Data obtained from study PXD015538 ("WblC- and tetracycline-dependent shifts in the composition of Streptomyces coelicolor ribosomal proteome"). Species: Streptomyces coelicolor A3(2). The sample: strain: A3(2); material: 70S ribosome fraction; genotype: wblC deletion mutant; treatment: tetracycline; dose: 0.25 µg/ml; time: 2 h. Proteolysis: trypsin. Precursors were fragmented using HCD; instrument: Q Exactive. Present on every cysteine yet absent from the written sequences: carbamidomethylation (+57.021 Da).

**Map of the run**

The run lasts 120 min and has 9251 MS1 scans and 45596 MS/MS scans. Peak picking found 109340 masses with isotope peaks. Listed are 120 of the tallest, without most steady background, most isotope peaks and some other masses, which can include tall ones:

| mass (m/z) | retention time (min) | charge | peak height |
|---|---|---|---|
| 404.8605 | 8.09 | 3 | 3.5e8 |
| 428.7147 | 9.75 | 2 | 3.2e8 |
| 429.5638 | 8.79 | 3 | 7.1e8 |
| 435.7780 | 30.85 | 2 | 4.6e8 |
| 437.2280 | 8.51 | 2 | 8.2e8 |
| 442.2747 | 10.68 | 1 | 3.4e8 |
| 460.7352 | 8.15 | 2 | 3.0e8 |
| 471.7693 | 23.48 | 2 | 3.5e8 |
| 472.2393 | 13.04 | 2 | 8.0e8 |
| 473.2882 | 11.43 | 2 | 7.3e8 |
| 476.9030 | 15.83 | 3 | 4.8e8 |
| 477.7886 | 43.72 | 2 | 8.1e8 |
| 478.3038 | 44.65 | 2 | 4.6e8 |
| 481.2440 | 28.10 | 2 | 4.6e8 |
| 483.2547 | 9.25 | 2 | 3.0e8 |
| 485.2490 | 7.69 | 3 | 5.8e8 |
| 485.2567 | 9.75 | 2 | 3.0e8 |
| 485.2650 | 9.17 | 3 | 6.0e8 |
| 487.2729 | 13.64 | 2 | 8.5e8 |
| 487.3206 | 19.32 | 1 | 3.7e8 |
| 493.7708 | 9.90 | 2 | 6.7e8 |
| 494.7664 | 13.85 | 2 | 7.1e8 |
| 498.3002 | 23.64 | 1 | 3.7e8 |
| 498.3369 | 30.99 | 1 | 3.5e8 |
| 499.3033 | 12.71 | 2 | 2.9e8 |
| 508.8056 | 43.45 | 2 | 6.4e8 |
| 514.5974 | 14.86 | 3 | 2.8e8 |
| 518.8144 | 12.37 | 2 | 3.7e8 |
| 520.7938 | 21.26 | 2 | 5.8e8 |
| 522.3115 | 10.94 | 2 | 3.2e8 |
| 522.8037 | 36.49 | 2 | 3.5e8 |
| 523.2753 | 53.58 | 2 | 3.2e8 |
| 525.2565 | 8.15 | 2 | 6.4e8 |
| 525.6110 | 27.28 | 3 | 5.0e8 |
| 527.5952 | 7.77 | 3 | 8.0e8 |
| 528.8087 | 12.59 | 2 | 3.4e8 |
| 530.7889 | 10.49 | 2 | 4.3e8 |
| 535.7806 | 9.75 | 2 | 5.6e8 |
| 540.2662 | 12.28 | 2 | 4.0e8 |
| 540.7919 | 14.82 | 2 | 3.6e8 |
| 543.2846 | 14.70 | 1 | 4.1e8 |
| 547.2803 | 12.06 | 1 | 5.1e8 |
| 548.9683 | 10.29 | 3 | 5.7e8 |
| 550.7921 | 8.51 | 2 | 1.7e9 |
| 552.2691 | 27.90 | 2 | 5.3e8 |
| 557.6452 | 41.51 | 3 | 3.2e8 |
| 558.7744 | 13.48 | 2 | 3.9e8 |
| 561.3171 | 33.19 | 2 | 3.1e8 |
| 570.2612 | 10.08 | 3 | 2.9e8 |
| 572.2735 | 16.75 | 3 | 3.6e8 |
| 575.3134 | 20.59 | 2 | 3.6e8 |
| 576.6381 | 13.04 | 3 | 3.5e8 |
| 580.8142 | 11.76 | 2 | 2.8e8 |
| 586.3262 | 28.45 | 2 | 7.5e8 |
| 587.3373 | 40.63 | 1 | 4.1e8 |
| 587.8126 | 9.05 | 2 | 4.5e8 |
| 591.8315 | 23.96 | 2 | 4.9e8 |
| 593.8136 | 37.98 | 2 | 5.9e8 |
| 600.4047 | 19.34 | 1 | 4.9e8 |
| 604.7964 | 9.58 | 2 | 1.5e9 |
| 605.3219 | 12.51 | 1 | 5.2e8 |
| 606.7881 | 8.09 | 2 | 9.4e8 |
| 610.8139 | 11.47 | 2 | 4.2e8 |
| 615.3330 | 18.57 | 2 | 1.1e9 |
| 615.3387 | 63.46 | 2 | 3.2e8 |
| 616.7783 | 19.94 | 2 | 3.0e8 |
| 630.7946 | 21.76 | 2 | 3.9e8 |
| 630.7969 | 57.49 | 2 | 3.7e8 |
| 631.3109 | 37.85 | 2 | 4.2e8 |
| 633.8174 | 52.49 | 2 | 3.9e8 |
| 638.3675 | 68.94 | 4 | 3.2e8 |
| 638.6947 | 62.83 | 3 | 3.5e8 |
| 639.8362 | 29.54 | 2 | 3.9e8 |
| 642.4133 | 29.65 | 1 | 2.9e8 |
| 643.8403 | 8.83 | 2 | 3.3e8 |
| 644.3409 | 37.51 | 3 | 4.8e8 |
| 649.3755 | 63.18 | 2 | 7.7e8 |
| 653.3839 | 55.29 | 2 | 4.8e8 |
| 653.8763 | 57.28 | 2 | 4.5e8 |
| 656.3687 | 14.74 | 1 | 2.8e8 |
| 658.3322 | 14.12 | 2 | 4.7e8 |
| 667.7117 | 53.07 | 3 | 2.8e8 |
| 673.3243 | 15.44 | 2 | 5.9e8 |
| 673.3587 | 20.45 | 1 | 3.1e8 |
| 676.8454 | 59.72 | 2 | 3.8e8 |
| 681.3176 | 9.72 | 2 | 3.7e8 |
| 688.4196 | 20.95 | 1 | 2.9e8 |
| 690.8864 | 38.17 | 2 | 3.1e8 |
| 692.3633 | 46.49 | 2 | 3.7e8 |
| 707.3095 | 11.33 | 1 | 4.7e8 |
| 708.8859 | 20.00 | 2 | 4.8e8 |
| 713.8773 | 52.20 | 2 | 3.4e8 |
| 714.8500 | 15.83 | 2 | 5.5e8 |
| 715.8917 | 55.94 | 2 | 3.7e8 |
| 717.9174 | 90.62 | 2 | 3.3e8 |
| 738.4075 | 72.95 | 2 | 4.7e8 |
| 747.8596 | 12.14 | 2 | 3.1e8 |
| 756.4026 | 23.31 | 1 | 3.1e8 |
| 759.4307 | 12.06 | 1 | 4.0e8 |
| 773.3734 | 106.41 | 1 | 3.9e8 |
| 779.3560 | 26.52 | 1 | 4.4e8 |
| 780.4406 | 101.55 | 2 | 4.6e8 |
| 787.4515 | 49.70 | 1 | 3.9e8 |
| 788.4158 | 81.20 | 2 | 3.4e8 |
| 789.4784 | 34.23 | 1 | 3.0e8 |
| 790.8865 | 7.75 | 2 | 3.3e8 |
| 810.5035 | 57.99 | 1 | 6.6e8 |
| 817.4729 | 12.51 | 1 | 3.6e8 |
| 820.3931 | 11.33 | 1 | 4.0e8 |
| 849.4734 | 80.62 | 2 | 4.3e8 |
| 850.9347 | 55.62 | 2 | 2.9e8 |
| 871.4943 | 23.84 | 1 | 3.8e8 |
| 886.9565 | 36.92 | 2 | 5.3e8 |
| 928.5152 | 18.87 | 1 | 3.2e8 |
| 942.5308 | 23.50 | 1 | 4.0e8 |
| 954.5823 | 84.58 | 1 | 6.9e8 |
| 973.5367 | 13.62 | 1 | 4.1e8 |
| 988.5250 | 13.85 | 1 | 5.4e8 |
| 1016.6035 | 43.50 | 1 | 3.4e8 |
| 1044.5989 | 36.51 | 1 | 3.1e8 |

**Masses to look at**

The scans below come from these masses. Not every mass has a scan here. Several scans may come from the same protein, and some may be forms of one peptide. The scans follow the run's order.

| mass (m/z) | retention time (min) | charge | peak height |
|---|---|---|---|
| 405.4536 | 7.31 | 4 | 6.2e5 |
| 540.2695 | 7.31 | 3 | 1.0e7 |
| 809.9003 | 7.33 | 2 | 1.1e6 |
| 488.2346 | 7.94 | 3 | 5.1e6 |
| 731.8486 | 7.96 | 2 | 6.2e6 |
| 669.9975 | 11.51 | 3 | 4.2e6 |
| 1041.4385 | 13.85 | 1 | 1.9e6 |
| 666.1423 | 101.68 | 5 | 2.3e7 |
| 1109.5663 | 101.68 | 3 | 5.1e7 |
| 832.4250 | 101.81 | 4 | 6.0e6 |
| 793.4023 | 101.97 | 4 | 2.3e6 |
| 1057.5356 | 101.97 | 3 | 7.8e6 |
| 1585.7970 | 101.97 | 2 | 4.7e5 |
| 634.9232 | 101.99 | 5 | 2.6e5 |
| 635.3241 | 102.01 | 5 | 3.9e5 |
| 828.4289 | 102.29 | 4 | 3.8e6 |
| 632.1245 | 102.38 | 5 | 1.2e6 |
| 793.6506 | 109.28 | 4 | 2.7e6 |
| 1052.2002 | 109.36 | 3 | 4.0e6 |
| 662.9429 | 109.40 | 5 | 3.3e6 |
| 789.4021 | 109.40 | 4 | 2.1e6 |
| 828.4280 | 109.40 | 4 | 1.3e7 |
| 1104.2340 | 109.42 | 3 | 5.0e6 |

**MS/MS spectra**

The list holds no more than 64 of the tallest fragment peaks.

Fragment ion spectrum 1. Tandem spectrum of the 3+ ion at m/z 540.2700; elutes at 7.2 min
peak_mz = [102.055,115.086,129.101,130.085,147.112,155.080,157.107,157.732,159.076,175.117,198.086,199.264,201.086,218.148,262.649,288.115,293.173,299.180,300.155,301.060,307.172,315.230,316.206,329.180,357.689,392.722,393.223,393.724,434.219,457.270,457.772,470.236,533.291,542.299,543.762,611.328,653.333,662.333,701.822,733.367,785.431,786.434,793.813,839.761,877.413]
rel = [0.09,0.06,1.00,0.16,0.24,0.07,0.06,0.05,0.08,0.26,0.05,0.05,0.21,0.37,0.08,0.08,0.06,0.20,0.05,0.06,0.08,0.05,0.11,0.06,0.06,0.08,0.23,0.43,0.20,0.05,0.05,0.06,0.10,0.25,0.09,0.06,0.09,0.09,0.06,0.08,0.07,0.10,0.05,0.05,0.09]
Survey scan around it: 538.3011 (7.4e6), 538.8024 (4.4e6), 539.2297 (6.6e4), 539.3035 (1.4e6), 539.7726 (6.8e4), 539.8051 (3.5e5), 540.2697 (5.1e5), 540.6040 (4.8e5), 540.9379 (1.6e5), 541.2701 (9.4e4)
Identified fragments:
147.112,y1
218.148,y2
434.219,y4
533.291,y5
662.333,y6
733.367,y7
877.413,y9
299.180,b3
542.299,b5
307.172,b6++
543.762,b11++
129.101,y1-H2O
130.085,y1-NH3
329.180,y3-H2O
262.649,b5-H2O++
470.236,b10-H2O++
288.115,internal SAE
300.155,internal AEV
102.055,Imm-E
Sequences that fit:
  RAAKDAEGSAEVSEAK [99%]
From: Large ribosomal subunit protein bL17 (rplQ, O86775)

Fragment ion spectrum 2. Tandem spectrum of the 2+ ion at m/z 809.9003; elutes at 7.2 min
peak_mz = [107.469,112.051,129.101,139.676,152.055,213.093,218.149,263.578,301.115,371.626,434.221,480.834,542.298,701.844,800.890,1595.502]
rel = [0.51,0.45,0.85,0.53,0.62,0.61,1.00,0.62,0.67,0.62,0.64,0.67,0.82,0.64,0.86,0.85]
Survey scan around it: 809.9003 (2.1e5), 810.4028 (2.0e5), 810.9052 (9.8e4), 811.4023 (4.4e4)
The same neutral mass as scan 1, in a different charge state and at about the same time. Recurring here: scan 1's b5, y2 and y4.
Identified fragments:
218.149,y2
434.221,y4
542.298,b5
129.101,y1-H2O
800.890,parent-H2O++
Sequences that fit:
  RAAKDAEGSAEVSEAK [60%]
  another sequence or form [40%]
From: Large ribosomal subunit protein bL17 (rplQ, O86775), if the peptide is right

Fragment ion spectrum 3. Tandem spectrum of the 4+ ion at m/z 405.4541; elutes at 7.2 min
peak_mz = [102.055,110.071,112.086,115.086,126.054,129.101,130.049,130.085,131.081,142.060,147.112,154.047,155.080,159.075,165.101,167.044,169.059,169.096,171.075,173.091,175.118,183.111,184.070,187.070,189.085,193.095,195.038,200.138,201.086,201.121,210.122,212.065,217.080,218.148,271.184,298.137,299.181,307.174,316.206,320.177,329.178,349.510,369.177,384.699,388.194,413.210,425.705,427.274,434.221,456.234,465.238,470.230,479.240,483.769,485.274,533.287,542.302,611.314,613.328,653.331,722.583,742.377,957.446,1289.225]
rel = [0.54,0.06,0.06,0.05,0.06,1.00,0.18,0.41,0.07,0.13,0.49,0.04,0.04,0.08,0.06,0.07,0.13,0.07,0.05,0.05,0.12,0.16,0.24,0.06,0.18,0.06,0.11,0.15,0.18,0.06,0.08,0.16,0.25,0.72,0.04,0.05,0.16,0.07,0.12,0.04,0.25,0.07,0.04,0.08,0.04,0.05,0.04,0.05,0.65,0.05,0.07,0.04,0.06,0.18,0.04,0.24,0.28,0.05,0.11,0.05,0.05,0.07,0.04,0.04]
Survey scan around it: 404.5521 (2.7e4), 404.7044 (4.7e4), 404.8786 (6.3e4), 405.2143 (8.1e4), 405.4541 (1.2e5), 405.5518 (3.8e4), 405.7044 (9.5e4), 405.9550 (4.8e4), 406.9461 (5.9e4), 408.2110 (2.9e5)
The same neutral mass as scan 1, at another charge and at about the same time. Recurring here: that scan's b3, b5, b6++, y1, y2, y4 and y5.
Identified fragments:
147.112,y1
218.148,y2
434.221,y4
533.287,y5
299.181,b3
427.274,b4
542.302,b5
307.174,b6++
742.377,b7
479.240,b10++
129.101,y1-H2O
130.085,y1-NH3
200.138,y2-H2O
201.121,y2-NH3
329.178,y3-H2O
470.230,b10-H2O++
271.184,a3
102.055,Imm-E
112.086,Imm-R-NH3
Sequences that fit:
  RAAKDAEGSAEVSEAK [99%]
From: Large ribosomal subunit protein bL17 (rplQ, O86775)

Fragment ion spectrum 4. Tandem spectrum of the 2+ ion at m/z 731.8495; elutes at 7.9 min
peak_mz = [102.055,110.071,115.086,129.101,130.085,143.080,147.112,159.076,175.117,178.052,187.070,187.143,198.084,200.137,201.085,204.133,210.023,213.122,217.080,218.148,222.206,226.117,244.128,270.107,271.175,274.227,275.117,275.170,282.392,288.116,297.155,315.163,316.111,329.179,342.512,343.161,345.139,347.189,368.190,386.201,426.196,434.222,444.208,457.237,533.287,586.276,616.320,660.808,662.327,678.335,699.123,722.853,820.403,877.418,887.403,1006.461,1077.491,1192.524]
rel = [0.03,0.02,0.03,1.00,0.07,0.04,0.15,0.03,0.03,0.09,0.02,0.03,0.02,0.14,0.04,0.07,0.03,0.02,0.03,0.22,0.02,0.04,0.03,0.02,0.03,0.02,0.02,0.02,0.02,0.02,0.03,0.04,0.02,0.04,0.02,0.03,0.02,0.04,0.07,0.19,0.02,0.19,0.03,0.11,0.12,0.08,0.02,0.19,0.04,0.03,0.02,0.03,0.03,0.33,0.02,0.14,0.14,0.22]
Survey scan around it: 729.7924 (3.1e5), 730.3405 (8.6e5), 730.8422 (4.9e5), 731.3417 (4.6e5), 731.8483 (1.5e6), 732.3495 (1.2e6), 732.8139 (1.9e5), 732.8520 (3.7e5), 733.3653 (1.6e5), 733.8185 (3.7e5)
Compared with scan 3, this peptide measures about 156.10 Da lighter. The peaks in common include that scan's y1, y2, y4 and y5. Moved by the same mass: scan 3's b3 to 143.080 (b2 here), b4 to 271.175 (b3 here), b5 to 386.201 (b4 here), b7 to 586.276 (b6 here).
Identified fragments:
147.112,y1
218.148,y2
347.189,y3
434.222,y4
533.287,y5
662.327,y6
820.403,y8
877.418,y9
1006.461,y10
1077.491,y11
1192.524,y12
660.808,y13++
143.080,b2
271.175,b3
386.201,b4
457.237,b5
586.276,b6
129.101,y1-H2O
130.085,y1-NH3
200.137,y2-H2O
329.179,y3-H2O
368.190,b4-H2O
115.086,a2
722.853,parent-H2O++
159.076,internal SA
187.070,internal DA
201.085,internal AE
217.080,internal SE
244.128,internal KD
270.107,internal SAE-H2O
288.116,internal SAE
315.163,internal AKD
316.111,internal DAE
345.139,internal AEGS
444.208,internal KDAE
102.055,Imm-E
Sequences that fit:
  AAKDAEGSAEVSEAK [99%]
From: Large ribosomal subunit protein bL17 (rplQ, O86775)

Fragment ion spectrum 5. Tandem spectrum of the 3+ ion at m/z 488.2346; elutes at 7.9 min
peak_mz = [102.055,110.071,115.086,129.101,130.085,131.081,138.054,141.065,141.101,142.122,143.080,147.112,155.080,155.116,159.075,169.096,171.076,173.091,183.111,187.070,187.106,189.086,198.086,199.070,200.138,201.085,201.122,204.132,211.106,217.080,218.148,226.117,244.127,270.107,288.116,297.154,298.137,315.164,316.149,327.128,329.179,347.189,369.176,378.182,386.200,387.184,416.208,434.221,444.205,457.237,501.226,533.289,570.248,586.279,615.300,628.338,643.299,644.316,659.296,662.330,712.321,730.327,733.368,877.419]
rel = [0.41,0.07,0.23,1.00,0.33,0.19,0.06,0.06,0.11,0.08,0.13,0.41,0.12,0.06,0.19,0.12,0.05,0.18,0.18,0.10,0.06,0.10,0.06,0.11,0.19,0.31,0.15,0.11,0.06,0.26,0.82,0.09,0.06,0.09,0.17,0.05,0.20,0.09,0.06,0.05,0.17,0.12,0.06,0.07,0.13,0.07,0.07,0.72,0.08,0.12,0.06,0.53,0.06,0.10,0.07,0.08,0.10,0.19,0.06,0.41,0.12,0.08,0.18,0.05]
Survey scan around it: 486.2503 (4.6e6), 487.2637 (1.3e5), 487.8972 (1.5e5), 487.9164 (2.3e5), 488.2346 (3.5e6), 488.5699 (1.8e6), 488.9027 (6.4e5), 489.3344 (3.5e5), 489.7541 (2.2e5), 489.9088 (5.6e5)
The same neutral mass as scan 4, in a different charge state and at about the same time. Recurring here: scan 4's b6, y1, y2, y3, y4, y5, y6 and y9.
Identified fragments:
147.112,y1
218.148,y2
347.189,y3
434.221,y4
533.289,y5
662.330,y6
733.368,y7
877.419,y9
143.080,b2
386.200,b4
457.237,b5
586.279,b6
643.299,b7
730.327,b8
129.101,y1-H2O
130.085,y1-NH3
200.138,y2-H2O
201.122,y2-NH3
329.179,y3-H2O
416.208,y4-H2O
644.316,y6-H2O
369.176,b4-NH3
712.321,b8-H2O
115.086,a2
615.300,a7
131.081,internal SA-CO
141.065,internal SA-H2O
159.075,internal SA
169.096,internal VS-H2O
173.091,internal AE-CO
187.070,internal DA
187.106,internal VS
189.086,internal SE-CO
199.070,internal SE-H2O
201.085,internal AE
217.080,internal SE
244.127,internal KD
270.107,internal SAE-H2O
288.116,internal SAE
298.137,internal EVS-H2O
315.164,internal AKD
316.149,internal EVS
387.184,internal SAEV
444.205,internal KDAE
102.055,Imm-E
Sequences that fit:
  AAKDAEGSAEVSEAK [99%]
From: Large ribosomal subunit protein bL17 (rplQ, O86775)

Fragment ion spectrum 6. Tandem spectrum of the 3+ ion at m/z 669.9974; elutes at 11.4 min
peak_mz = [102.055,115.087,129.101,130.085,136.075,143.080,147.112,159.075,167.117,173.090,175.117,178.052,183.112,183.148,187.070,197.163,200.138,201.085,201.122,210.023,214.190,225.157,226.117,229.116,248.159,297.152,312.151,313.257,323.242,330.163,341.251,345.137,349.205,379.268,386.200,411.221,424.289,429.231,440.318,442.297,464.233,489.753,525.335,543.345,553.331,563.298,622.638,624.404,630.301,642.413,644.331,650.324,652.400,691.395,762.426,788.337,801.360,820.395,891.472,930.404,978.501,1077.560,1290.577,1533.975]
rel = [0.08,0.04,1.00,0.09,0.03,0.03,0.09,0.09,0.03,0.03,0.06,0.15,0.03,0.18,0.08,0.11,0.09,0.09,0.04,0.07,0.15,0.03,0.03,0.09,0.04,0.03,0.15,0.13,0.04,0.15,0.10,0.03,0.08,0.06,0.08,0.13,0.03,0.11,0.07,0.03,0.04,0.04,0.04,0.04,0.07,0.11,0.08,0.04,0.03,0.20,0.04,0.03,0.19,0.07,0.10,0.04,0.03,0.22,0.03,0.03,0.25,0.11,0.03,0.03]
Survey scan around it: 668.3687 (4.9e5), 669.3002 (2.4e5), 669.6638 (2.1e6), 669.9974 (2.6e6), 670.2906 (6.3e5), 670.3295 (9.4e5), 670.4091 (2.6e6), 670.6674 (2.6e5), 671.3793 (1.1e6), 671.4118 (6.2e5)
Identified fragments:
147.112,y1
248.159,y2
349.205,y3
464.233,y4
563.298,y5
691.395,y6
762.426,y7
891.472,y8
978.501,y9
489.753,y9++
1077.560,y10
143.080,b2
386.200,b4
801.360,b9
930.404,b10
129.101,y1-H2O
130.085,y1-NH3
115.087,a2
345.137,internal AEGS
102.055,Imm-E
Sequences that fit:
  AAKDAEGSAEVSEAKVDTTK with an M+1 precursor [99%]
From: Large ribosomal subunit protein bL17 (rplQ, O86775)

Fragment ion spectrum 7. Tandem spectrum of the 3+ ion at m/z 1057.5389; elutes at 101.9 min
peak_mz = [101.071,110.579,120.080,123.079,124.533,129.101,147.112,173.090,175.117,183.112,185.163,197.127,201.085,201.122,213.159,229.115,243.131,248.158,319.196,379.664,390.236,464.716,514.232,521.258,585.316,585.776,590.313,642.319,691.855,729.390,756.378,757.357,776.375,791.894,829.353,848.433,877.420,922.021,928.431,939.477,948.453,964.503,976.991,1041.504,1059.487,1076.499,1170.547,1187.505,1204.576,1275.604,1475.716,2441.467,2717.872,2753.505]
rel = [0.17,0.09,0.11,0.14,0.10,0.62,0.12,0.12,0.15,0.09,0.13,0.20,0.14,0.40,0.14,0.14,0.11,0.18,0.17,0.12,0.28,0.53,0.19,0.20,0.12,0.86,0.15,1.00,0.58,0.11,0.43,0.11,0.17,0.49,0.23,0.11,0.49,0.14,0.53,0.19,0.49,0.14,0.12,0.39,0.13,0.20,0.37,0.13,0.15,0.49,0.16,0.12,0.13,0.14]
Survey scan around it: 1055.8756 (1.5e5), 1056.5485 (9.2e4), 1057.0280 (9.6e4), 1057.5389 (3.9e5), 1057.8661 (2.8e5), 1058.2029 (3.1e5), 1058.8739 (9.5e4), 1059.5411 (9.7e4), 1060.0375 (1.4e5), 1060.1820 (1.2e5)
Identified fragments:
147.112,y1
248.158,y2
319.196,y3
390.236,y4
590.313,y6
776.375,y8
877.420,y9
948.453,y10
1076.499,y11
1204.576,y12
1275.604,y13
1475.716,y15
514.232,b5
379.664,b7++
829.353,b8
928.431,b9
464.716,b9++
1041.504,b10
521.258,b10++
1170.547,b11
585.776,b11++
642.319,b12++
691.855,b13++
756.378,b14++
791.894,b15++
848.433,b16++
129.101,y1-H2O
1059.487,y11-NH3
939.477,b18-H2O++
173.090,internal AT
183.112,internal TV-H2O
185.163,internal VI-CO
201.085,internal EA
201.122,internal TV
213.159,internal VI
229.115,internal VE
243.131,internal IE
101.071,Imm-Q
Sequences that fit:
  RGDNAPM[Oxidation]AVIELVEALTVAQQATGEAEAATK [90%]
From: Large ribosomal subunit protein bL17 (rplQ, O86775)

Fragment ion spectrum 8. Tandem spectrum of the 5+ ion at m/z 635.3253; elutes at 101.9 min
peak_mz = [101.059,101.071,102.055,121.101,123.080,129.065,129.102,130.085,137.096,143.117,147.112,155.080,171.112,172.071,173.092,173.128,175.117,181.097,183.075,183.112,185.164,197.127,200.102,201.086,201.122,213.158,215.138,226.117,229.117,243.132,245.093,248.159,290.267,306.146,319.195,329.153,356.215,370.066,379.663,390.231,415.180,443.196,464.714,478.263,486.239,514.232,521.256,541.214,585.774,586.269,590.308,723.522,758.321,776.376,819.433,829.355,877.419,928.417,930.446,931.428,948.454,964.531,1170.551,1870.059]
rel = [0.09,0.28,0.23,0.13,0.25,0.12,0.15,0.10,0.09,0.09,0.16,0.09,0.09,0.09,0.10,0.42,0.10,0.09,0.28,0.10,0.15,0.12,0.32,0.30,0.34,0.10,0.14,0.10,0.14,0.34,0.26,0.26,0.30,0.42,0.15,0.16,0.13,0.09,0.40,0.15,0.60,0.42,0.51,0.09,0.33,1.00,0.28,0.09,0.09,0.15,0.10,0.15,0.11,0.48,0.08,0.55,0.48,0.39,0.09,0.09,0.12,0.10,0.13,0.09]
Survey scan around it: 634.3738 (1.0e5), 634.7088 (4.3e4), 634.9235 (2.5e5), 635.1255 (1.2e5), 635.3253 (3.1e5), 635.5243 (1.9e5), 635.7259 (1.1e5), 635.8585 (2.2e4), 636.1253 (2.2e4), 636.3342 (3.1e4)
Identified fragments:
147.112,y1
248.159,y2
319.195,y3
390.231,y4
590.308,y6
776.376,y8
877.419,y9
948.454,y10
329.153,b3
443.196,b4
514.232,b5
306.146,b6++
758.321,b7
379.663,b7++
829.355,b8
415.180,b8++
928.417,b9
464.714,b9++
521.256,b10++
1170.551,b11
585.774,b11++
129.102,y1-H2O
130.085,y1-NH3
930.446,y10-H2O
931.428,y10-NH3
486.239,a5
143.117,internal AV-CO
155.080,internal AT-H2O
171.112,internal AV
173.092,internal AT
173.128,internal TV-CO
183.075,internal EA-H2O
183.112,internal TV-H2O
185.164,internal VI-CO
197.127,internal LT-H2O
200.102,internal AQ
201.086,internal EA
201.122,internal TV
213.158,internal VI
215.138,internal LT
229.117,internal VE
243.132,internal IE
245.093,internal PM[Oxidation]
356.215,internal IEL
101.071,Imm-Q
102.055,Imm-E
Sequences that fit:
  RGDNAPM[Oxidation]AVIELVEALTVAQQATGEAEAATK with an M+2 precursor [95%]
From: Large ribosomal subunit protein bL17 (rplQ, O86775)

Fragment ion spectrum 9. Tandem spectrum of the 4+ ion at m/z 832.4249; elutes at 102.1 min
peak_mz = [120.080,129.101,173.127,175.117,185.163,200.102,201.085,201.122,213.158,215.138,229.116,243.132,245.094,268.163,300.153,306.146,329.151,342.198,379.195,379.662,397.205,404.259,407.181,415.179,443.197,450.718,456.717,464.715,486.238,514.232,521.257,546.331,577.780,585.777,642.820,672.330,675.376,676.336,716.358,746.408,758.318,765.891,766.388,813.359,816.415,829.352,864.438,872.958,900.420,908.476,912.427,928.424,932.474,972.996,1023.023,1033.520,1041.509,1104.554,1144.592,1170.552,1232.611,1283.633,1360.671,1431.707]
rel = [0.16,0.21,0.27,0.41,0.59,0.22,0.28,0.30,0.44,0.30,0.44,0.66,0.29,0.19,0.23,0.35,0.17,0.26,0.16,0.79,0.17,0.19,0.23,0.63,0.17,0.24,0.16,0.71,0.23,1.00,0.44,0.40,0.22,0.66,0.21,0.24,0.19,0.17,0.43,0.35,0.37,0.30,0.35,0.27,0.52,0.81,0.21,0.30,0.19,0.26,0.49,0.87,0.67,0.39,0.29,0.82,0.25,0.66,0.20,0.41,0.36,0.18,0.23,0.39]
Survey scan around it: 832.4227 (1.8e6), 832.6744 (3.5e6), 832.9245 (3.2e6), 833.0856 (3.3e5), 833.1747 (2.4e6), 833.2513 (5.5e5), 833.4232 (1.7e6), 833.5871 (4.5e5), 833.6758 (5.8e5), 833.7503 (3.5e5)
Compared with scan 7, this peptide measures about 156.08 Da heavier. The peaks in common include that scan's b7++, b8, b9, b9++, b10, b10++, b11 and b11++. Moved by the same mass: scan 7's y12 to 1360.671 (y13 here), y13 to 1431.707 (y14 here).
Identified fragments:
175.117,y1
404.259,y3
546.331,y5
675.376,y6
746.408,y7
932.474,y9
1033.520,y10
1104.554,y11
1232.611,y12
1360.671,y13
1431.707,y14
716.358,y14++
765.891,y15++
816.415,y16++
872.958,y17++
908.476,y18++
972.996,y19++
329.151,b3
443.197,b4
514.232,b5
306.146,b6++
758.318,b7
379.662,b7++
829.352,b8
415.179,b8++
928.424,b9
464.715,b9++
1041.509,b10
521.257,b10++
1170.552,b11
585.777,b11++
1283.633,b12
672.330,y13-NH3++
864.438,y17-NH3++
486.238,a5
173.127,internal TV-CO
185.163,internal VI-CO
200.102,internal AQ
201.085,internal EA
201.122,internal TV
213.158,internal VI
215.138,internal LT
229.116,internal VE
243.132,internal IE
245.094,internal PM[Oxidation]
300.153,internal VEA
342.198,internal VIE
766.388,y15++ 13C
Sequences that fit:
  RGDNAPM[Oxidation]AVIELVEALTVAQQATGEAEAATKR [99%]
From: Large ribosomal subunit protein bL17 (rplQ, O86775)

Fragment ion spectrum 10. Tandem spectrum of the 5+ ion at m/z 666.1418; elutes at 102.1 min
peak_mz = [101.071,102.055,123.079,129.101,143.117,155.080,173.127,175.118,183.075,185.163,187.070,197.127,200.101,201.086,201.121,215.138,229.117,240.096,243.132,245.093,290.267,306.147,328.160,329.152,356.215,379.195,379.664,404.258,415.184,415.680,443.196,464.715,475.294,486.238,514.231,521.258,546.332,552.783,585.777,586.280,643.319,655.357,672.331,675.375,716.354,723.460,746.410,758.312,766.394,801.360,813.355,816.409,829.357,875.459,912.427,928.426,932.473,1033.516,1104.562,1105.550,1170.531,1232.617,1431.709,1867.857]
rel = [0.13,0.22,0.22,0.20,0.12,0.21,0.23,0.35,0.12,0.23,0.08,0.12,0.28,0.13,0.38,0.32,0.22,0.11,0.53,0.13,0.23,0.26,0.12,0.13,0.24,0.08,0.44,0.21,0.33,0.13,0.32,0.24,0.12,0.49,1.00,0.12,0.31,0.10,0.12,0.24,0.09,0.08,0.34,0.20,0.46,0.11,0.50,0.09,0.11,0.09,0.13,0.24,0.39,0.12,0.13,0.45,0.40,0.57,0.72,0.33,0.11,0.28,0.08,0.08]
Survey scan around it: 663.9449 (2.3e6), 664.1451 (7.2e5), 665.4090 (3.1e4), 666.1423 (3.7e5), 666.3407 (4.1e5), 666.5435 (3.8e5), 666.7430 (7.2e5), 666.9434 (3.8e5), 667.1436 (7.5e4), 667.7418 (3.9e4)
Same neutral mass as scan 9, at another charge and at about the same time. Shared peaks include that scan's y7, y9, y10, y11, y12, y14, y14++ and y16++.
Identified fragments:
175.118,y1
404.258,y3
475.294,y4
546.332,y5
675.375,y6
746.410,y7
875.459,y8
932.473,y9
1033.516,y10
1104.562,y11
552.783,y11++
1232.617,y12
1431.709,y14
716.354,y14++
816.409,y16++
329.152,b3
443.196,b4
514.231,b5
306.147,b6++
758.312,b7
379.664,b7++
829.357,b8
415.184,b8++
928.426,b9
464.715,b9++
521.258,b10++
585.777,b11++
672.331,y13-NH3++
486.238,a5
801.360,a8
173.127,internal TV-CO
183.075,internal EA-H2O
187.070,internal GE
197.127,internal LT-H2O
200.101,internal AQ
201.086,internal EA
201.121,internal TV
215.138,internal LT
229.117,internal VE
243.132,internal IE
245.093,internal PM[Oxidation]
328.160,internal AQQ
356.215,internal IEL
101.071,Imm-Q
102.055,Imm-E
Sequences that fit:
  RGDNAPM[Oxidation]AVIELVEALTVAQQATGEAEAATKR [99%]
From: Large ribosomal subunit protein bL17 (rplQ, O86775)

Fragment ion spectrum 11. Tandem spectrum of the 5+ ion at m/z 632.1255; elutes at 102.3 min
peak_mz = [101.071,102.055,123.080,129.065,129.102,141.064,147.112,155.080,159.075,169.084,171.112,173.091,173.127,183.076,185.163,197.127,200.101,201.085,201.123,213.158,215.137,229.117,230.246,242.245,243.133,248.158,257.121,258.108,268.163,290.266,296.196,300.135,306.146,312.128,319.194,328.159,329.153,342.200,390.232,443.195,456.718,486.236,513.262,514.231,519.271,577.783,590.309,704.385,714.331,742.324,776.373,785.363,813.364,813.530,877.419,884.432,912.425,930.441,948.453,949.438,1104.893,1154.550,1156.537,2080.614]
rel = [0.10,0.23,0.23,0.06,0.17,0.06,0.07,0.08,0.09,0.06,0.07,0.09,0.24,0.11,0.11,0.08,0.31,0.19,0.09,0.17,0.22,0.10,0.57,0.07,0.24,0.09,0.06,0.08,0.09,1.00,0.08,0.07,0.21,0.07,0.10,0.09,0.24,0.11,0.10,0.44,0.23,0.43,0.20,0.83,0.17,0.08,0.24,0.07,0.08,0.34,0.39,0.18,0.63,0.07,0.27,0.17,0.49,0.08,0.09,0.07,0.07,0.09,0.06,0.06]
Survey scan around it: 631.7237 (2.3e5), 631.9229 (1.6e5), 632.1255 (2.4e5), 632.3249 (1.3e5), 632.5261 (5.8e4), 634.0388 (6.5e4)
Identified fragments:
147.112,y1
248.158,y2
319.194,y3
390.232,y4
519.271,y5
590.309,y6
776.373,y8
877.419,y9
948.453,y10
329.153,b3
443.195,b4
514.231,b5
306.146,b6++
742.324,b7
813.364,b8
912.425,b9
456.718,b9++
513.262,b10++
1154.550,b11
577.783,b11++
129.102,y1-H2O
930.441,y10-H2O
312.128,b3-NH3
486.236,a5
714.331,a7
785.363,a8
884.432,a9
141.064,internal TG-H2O
155.080,internal AT-H2O
159.075,internal TG
171.112,internal AV
173.091,internal AT
173.127,internal TV-CO
183.076,internal EA-H2O
185.163,internal VI-CO
197.127,internal LT-H2O
200.101,internal AQ
201.085,internal EA
201.123,internal TV
213.158,internal VI
215.137,internal LT
229.117,internal VE
243.133,internal IE
257.121,internal QQ
258.108,internal GEA
300.135,internal APM
328.159,internal AQQ
342.200,internal VIE
101.071,Imm-Q
102.055,Imm-E
Sequences that fit:
  RGDNAPMAVIELVEALTVAQQATGEAEAATK with an M+2 precursor [98%]
From: Large ribosomal subunit protein bL17 (rplQ, O86775)

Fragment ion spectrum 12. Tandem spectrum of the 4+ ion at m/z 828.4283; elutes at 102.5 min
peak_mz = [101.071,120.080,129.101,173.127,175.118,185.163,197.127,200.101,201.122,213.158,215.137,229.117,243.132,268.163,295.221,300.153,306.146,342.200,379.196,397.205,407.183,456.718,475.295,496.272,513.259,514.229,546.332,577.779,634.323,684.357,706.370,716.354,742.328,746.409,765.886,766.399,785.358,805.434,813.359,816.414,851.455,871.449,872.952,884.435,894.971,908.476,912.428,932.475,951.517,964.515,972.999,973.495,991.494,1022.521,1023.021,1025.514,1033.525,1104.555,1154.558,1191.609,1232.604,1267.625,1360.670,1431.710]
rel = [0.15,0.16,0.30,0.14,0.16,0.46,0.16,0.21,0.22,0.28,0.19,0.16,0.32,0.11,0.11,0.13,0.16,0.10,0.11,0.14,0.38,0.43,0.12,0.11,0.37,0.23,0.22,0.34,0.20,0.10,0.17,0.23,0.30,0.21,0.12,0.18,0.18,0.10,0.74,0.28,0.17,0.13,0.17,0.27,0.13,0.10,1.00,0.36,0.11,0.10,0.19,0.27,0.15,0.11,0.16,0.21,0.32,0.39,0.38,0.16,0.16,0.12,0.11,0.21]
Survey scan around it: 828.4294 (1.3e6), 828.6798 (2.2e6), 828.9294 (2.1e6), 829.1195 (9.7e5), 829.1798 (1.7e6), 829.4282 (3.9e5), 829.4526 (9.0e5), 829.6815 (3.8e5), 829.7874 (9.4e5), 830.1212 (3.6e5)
Against scan 9, the neutral mass is about 15.99 Da lighter. Shared peaks include scan 9's y13, y14, y14++, y15++, y16++, y17++, y18++ and y19++. Shifted by that mass, divided by the ion's charge: scan 9's b7 to 742.328, b8 to 813.359, b8++ to 407.183, b9 to 912.428, b9++ to 456.718.
Identified fragments:
175.118,y1
475.295,y4
546.332,y5
746.409,y7
932.475,y9
1033.525,y10
1104.555,y11
1232.604,y12
1360.670,y13
1431.710,y14
716.354,y14++
765.886,y15++
816.414,y16++
872.952,y17++
908.476,y18++
972.999,y19++
1022.521,y20++
514.229,b5
306.146,b6++
742.328,b7
813.359,b8
407.183,b8++
912.428,b9
456.718,b9++
1025.514,b10
513.259,b10++
1154.558,b11
577.779,b11++
1267.625,b12
634.323,b12++
1191.609,y23-NH3++
884.435,a9
173.127,internal TV-CO
185.163,internal VI-CO
197.127,internal LT-H2O
200.101,internal AQ
201.122,internal TV
213.158,internal VI
215.137,internal LT
229.117,internal VE
243.132,internal IE
300.153,internal VEA
342.200,internal VIE
101.071,Imm-Q
973.495,y19++ 13C
1023.021,y20++ 13C
Sequences that fit:
  RGDNAPMAVIELVEALTVAQQATGEAEAATKR [99%]
From: Large ribosomal subunit protein bL17 (rplQ, O86775)

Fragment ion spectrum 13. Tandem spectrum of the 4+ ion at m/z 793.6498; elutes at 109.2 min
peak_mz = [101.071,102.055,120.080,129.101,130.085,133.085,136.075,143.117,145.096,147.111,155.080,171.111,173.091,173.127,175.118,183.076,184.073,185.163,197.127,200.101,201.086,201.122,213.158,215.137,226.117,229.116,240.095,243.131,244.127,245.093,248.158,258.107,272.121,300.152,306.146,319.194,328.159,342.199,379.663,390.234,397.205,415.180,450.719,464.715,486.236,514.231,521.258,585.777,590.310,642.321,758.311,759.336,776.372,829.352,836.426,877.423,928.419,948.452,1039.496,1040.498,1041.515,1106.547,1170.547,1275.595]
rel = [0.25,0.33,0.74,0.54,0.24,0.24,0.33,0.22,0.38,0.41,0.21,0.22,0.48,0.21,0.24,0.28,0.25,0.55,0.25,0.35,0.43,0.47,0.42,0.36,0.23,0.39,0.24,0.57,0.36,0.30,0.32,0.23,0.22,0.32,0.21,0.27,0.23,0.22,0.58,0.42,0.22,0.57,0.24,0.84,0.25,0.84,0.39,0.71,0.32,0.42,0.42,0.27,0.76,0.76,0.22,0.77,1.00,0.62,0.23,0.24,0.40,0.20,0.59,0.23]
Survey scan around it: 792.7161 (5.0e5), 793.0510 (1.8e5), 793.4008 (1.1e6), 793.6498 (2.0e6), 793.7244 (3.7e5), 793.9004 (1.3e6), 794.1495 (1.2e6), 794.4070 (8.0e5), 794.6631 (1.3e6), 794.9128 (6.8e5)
Identified fragments:
147.111,y1
248.158,y2
319.194,y3
390.234,y4
590.310,y6
776.372,y8
877.423,y9
948.452,y10
1275.595,y13
514.231,b5
306.146,b6++
758.311,b7
379.663,b7++
829.352,b8
415.180,b8++
928.419,b9
464.715,b9++
1041.515,b10
521.258,b10++
1170.547,b11
585.777,b11++
642.321,b12++
129.101,y1-H2O
130.085,y1-NH3
759.336,y8-NH3
1106.547,b11-CH4SO
486.236,a5
143.117,internal AV-CO
145.096,internal AT-CO
155.080,internal AT-H2O
171.111,internal AV
173.091,internal AT
173.127,internal TV-CO
183.076,internal EA-H2O
185.163,internal VI-CO
197.127,internal LT-H2O
200.101,internal AQ
201.086,internal EA
201.122,internal TV
213.158,internal VI
215.137,internal LT
226.117,internal AAT-H2O
229.116,internal VE
240.095,internal GEA-H2O
243.131,internal IE
244.127,internal AAT
245.093,internal PM[Oxidation]
258.107,internal GEA
272.121,internal AEA
300.152,internal VEA
328.159,internal AQQ
342.199,internal VIE
101.071,Imm-Q
102.055,Imm-E
Sequences that fit:
  RGDNAPM[Oxidation]AVIELVEALTVAQQATGEAEAATK with an M+1 precursor [95%]
From: Large ribosomal subunit protein bL17 (rplQ, O86775)

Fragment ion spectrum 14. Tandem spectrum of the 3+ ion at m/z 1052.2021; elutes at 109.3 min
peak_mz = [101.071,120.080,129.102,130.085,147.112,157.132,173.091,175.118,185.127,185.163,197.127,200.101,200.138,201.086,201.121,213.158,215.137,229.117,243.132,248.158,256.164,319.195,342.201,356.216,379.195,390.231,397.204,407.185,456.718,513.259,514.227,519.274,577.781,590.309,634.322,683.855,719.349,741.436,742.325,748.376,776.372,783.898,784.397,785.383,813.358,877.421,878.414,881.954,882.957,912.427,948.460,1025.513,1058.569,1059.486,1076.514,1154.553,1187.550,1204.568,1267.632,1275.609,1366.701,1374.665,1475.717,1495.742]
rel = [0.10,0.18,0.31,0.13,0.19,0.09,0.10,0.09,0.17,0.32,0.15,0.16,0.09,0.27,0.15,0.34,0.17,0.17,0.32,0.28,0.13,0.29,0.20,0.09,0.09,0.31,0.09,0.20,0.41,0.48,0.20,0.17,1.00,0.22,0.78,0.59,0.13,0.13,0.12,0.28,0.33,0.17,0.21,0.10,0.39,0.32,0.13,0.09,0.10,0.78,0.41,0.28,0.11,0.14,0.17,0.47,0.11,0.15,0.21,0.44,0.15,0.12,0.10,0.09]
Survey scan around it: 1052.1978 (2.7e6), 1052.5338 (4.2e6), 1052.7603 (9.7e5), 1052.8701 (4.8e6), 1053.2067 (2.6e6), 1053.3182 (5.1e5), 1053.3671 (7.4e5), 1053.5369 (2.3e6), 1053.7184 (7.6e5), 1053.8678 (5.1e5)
Compared with scan 7, this peptide measures about 16.01 Da lighter. Recurring here: that scan's y6, y8, y9, y10, y11, y12, y13 and y15. Moved by the same mass, divided by the ion's charge: scan 7's b8 to 813.358, b9 to 912.427, b9++ to 456.718, b10 to 1025.513, b10++ to 513.259.
Identified fragments:
147.112,y1
248.158,y2
319.195,y3
390.231,y4
519.274,y5
590.309,y6
719.349,y7
776.372,y8
877.421,y9
948.460,y10
1076.514,y11
1204.568,y12
1275.609,y13
1374.665,y14
1475.717,y15
514.227,b5
742.325,b7
813.358,b8
407.185,b8++
912.427,b9
456.718,b9++
1025.513,b10
513.259,b10++
1154.553,b11
577.781,b11++
1267.632,b12
634.322,b12++
1366.701,b13
683.855,b13++
1495.742,b14
748.376,b14++
783.898,b15++
129.102,y1-H2O
130.085,y1-NH3
1059.486,y11-NH3
1187.550,y12-NH3
881.954,b17-H2O++
157.132,internal AL-CO
173.091,internal AT
185.127,internal AL
185.163,internal VI-CO
197.127,internal LT-H2O
200.101,internal AQ
201.086,internal EA
201.121,internal TV
213.158,internal VI
215.137,internal LT
229.117,internal VE
243.132,internal IE
342.201,internal VIE
356.216,internal IEL
101.071,Imm-Q
784.397,b15++ 13C
Sequences that fit:
  RGDNAPMAVIELVEALTVAQQATGEAEAATK [99%]
From: Large ribosomal subunit protein bL17 (rplQ, O86775)

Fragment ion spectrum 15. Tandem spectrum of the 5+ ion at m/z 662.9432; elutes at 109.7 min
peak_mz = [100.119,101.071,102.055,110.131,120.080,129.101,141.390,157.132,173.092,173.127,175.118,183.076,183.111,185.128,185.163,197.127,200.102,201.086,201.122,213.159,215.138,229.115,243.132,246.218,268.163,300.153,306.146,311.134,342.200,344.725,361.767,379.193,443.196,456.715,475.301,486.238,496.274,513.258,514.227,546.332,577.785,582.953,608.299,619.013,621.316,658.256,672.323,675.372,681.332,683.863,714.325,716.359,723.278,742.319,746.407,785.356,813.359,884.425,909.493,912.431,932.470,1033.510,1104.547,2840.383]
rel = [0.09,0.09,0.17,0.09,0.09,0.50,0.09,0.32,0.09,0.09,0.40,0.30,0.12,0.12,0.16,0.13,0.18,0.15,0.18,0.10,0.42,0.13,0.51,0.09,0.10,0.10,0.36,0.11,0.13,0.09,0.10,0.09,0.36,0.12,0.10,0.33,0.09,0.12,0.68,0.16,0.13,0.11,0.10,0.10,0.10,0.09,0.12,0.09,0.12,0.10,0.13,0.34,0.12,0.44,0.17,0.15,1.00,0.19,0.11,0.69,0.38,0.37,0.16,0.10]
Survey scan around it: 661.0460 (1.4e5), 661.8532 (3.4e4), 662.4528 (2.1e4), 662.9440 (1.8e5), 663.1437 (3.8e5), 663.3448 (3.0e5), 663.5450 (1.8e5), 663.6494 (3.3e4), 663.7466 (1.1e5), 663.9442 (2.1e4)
The same neutral mass as scan 12, at another charge, but 7 min later. Recurring here: scan 12's y1, y4, y5, y7, y9, y10, y11 and y14++.
Identified fragments:
175.118,y1
475.301,y4
546.332,y5
675.372,y6
746.407,y7
932.470,y9
1033.510,y10
1104.547,y11
716.359,y14++
443.196,b4
514.227,b5
306.146,b6++
742.319,b7
813.359,b8
912.431,b9
456.715,b9++
513.258,b10++
577.785,b11++
683.863,b13++
608.299,y12-NH3++
672.323,y13-NH3++
486.238,a5
714.325,a7
157.132,internal AL-CO
173.092,internal AT
173.127,internal TV-CO
183.076,internal EA-H2O
183.111,internal TV-H2O
185.128,internal AL
185.163,internal VI-CO
197.127,internal LT-H2O
200.102,internal AQ
201.086,internal EA
201.122,internal TV
213.159,internal VI
215.138,internal LT
229.115,internal VE
243.132,internal IE
300.153,internal VEA
342.200,internal VIE
101.071,Imm-Q
102.055,Imm-E
Sequences that fit:
  RGDNAPMAVIELVEALTVAQQATGEAEAATKR [99%]
From: Large ribosomal subunit protein bL17 (rplQ, O86775)

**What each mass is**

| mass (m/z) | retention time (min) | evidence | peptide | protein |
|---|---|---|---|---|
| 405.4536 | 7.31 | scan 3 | RAAKDAEGSAEVSEAK | rplQ |
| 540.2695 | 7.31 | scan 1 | RAAKDAEGSAEVSEAK | rplQ |
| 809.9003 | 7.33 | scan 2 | RAAKDAEGSAEVSEAK (uncertain) | rplQ, if the peptide is right |
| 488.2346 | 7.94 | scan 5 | AAKDAEGSAEVSEAK | rplQ |
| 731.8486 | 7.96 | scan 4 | AAKDAEGSAEVSEAK | rplQ |
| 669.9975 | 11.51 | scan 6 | AAKDAEGSAEVSEAKVDTTK with an M+1 precursor | rplQ |
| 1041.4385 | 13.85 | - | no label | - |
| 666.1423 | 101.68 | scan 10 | RGDNAPM[Oxidation]AVIELVEALTVAQQATGEAEAATKR | rplQ |
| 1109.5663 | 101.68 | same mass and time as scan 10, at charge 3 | RGDNAPM[Oxidation]AVIELVEALTVAQQATGEAEAATKR | rplQ |
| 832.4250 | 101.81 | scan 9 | RGDNAPM[Oxidation]AVIELVEALTVAQQATGEAEAATKR | rplQ |
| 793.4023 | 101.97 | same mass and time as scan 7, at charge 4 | RGDNAPM[Oxidation]AVIELVEALTVAQQATGEAEAATK | rplQ |
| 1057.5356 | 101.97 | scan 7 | RGDNAPM[Oxidation]AVIELVEALTVAQQATGEAEAATK | rplQ |
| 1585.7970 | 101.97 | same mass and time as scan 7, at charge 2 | RGDNAPM[Oxidation]AVIELVEALTVAQQATGEAEAATK | rplQ |
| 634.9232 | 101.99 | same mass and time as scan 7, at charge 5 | RGDNAPM[Oxidation]AVIELVEALTVAQQATGEAEAATK | rplQ |
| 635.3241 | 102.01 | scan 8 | RGDNAPM[Oxidation]AVIELVEALTVAQQATGEAEAATK with an M+2 precursor | rplQ |
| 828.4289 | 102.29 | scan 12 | RGDNAPMAVIELVEALTVAQQATGEAEAATKR | rplQ |
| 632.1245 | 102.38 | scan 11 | RGDNAPMAVIELVEALTVAQQATGEAEAATK with an M+2 precursor | rplQ |
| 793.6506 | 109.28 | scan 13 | RGDNAPM[Oxidation]AVIELVEALTVAQQATGEAEAATK with an M+1 precursor | rplQ |
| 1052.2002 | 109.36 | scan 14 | RGDNAPMAVIELVEALTVAQQATGEAEAATK | rplQ |
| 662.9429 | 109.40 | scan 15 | RGDNAPMAVIELVEALTVAQQATGEAEAATKR | rplQ |
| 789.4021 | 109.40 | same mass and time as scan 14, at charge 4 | RGDNAPMAVIELVEALTVAQQATGEAEAATK | rplQ |
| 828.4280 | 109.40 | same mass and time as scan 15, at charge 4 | RGDNAPMAVIELVEALTVAQQATGEAEAATKR | rplQ |
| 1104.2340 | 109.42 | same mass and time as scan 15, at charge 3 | RGDNAPMAVIELVEALTVAQQATGEAEAATKR | rplQ |

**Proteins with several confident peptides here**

- Scans 1, 3, 4, 5, 6, 7, 8, 9, 10, 11, 12, 13, 14 and 15: 5 peptides of Large ribosomal subunit protein bL17 (rplQ, O86775). These scans cover residues 104-155 of its 168 residues. Scan 2 may belong here too.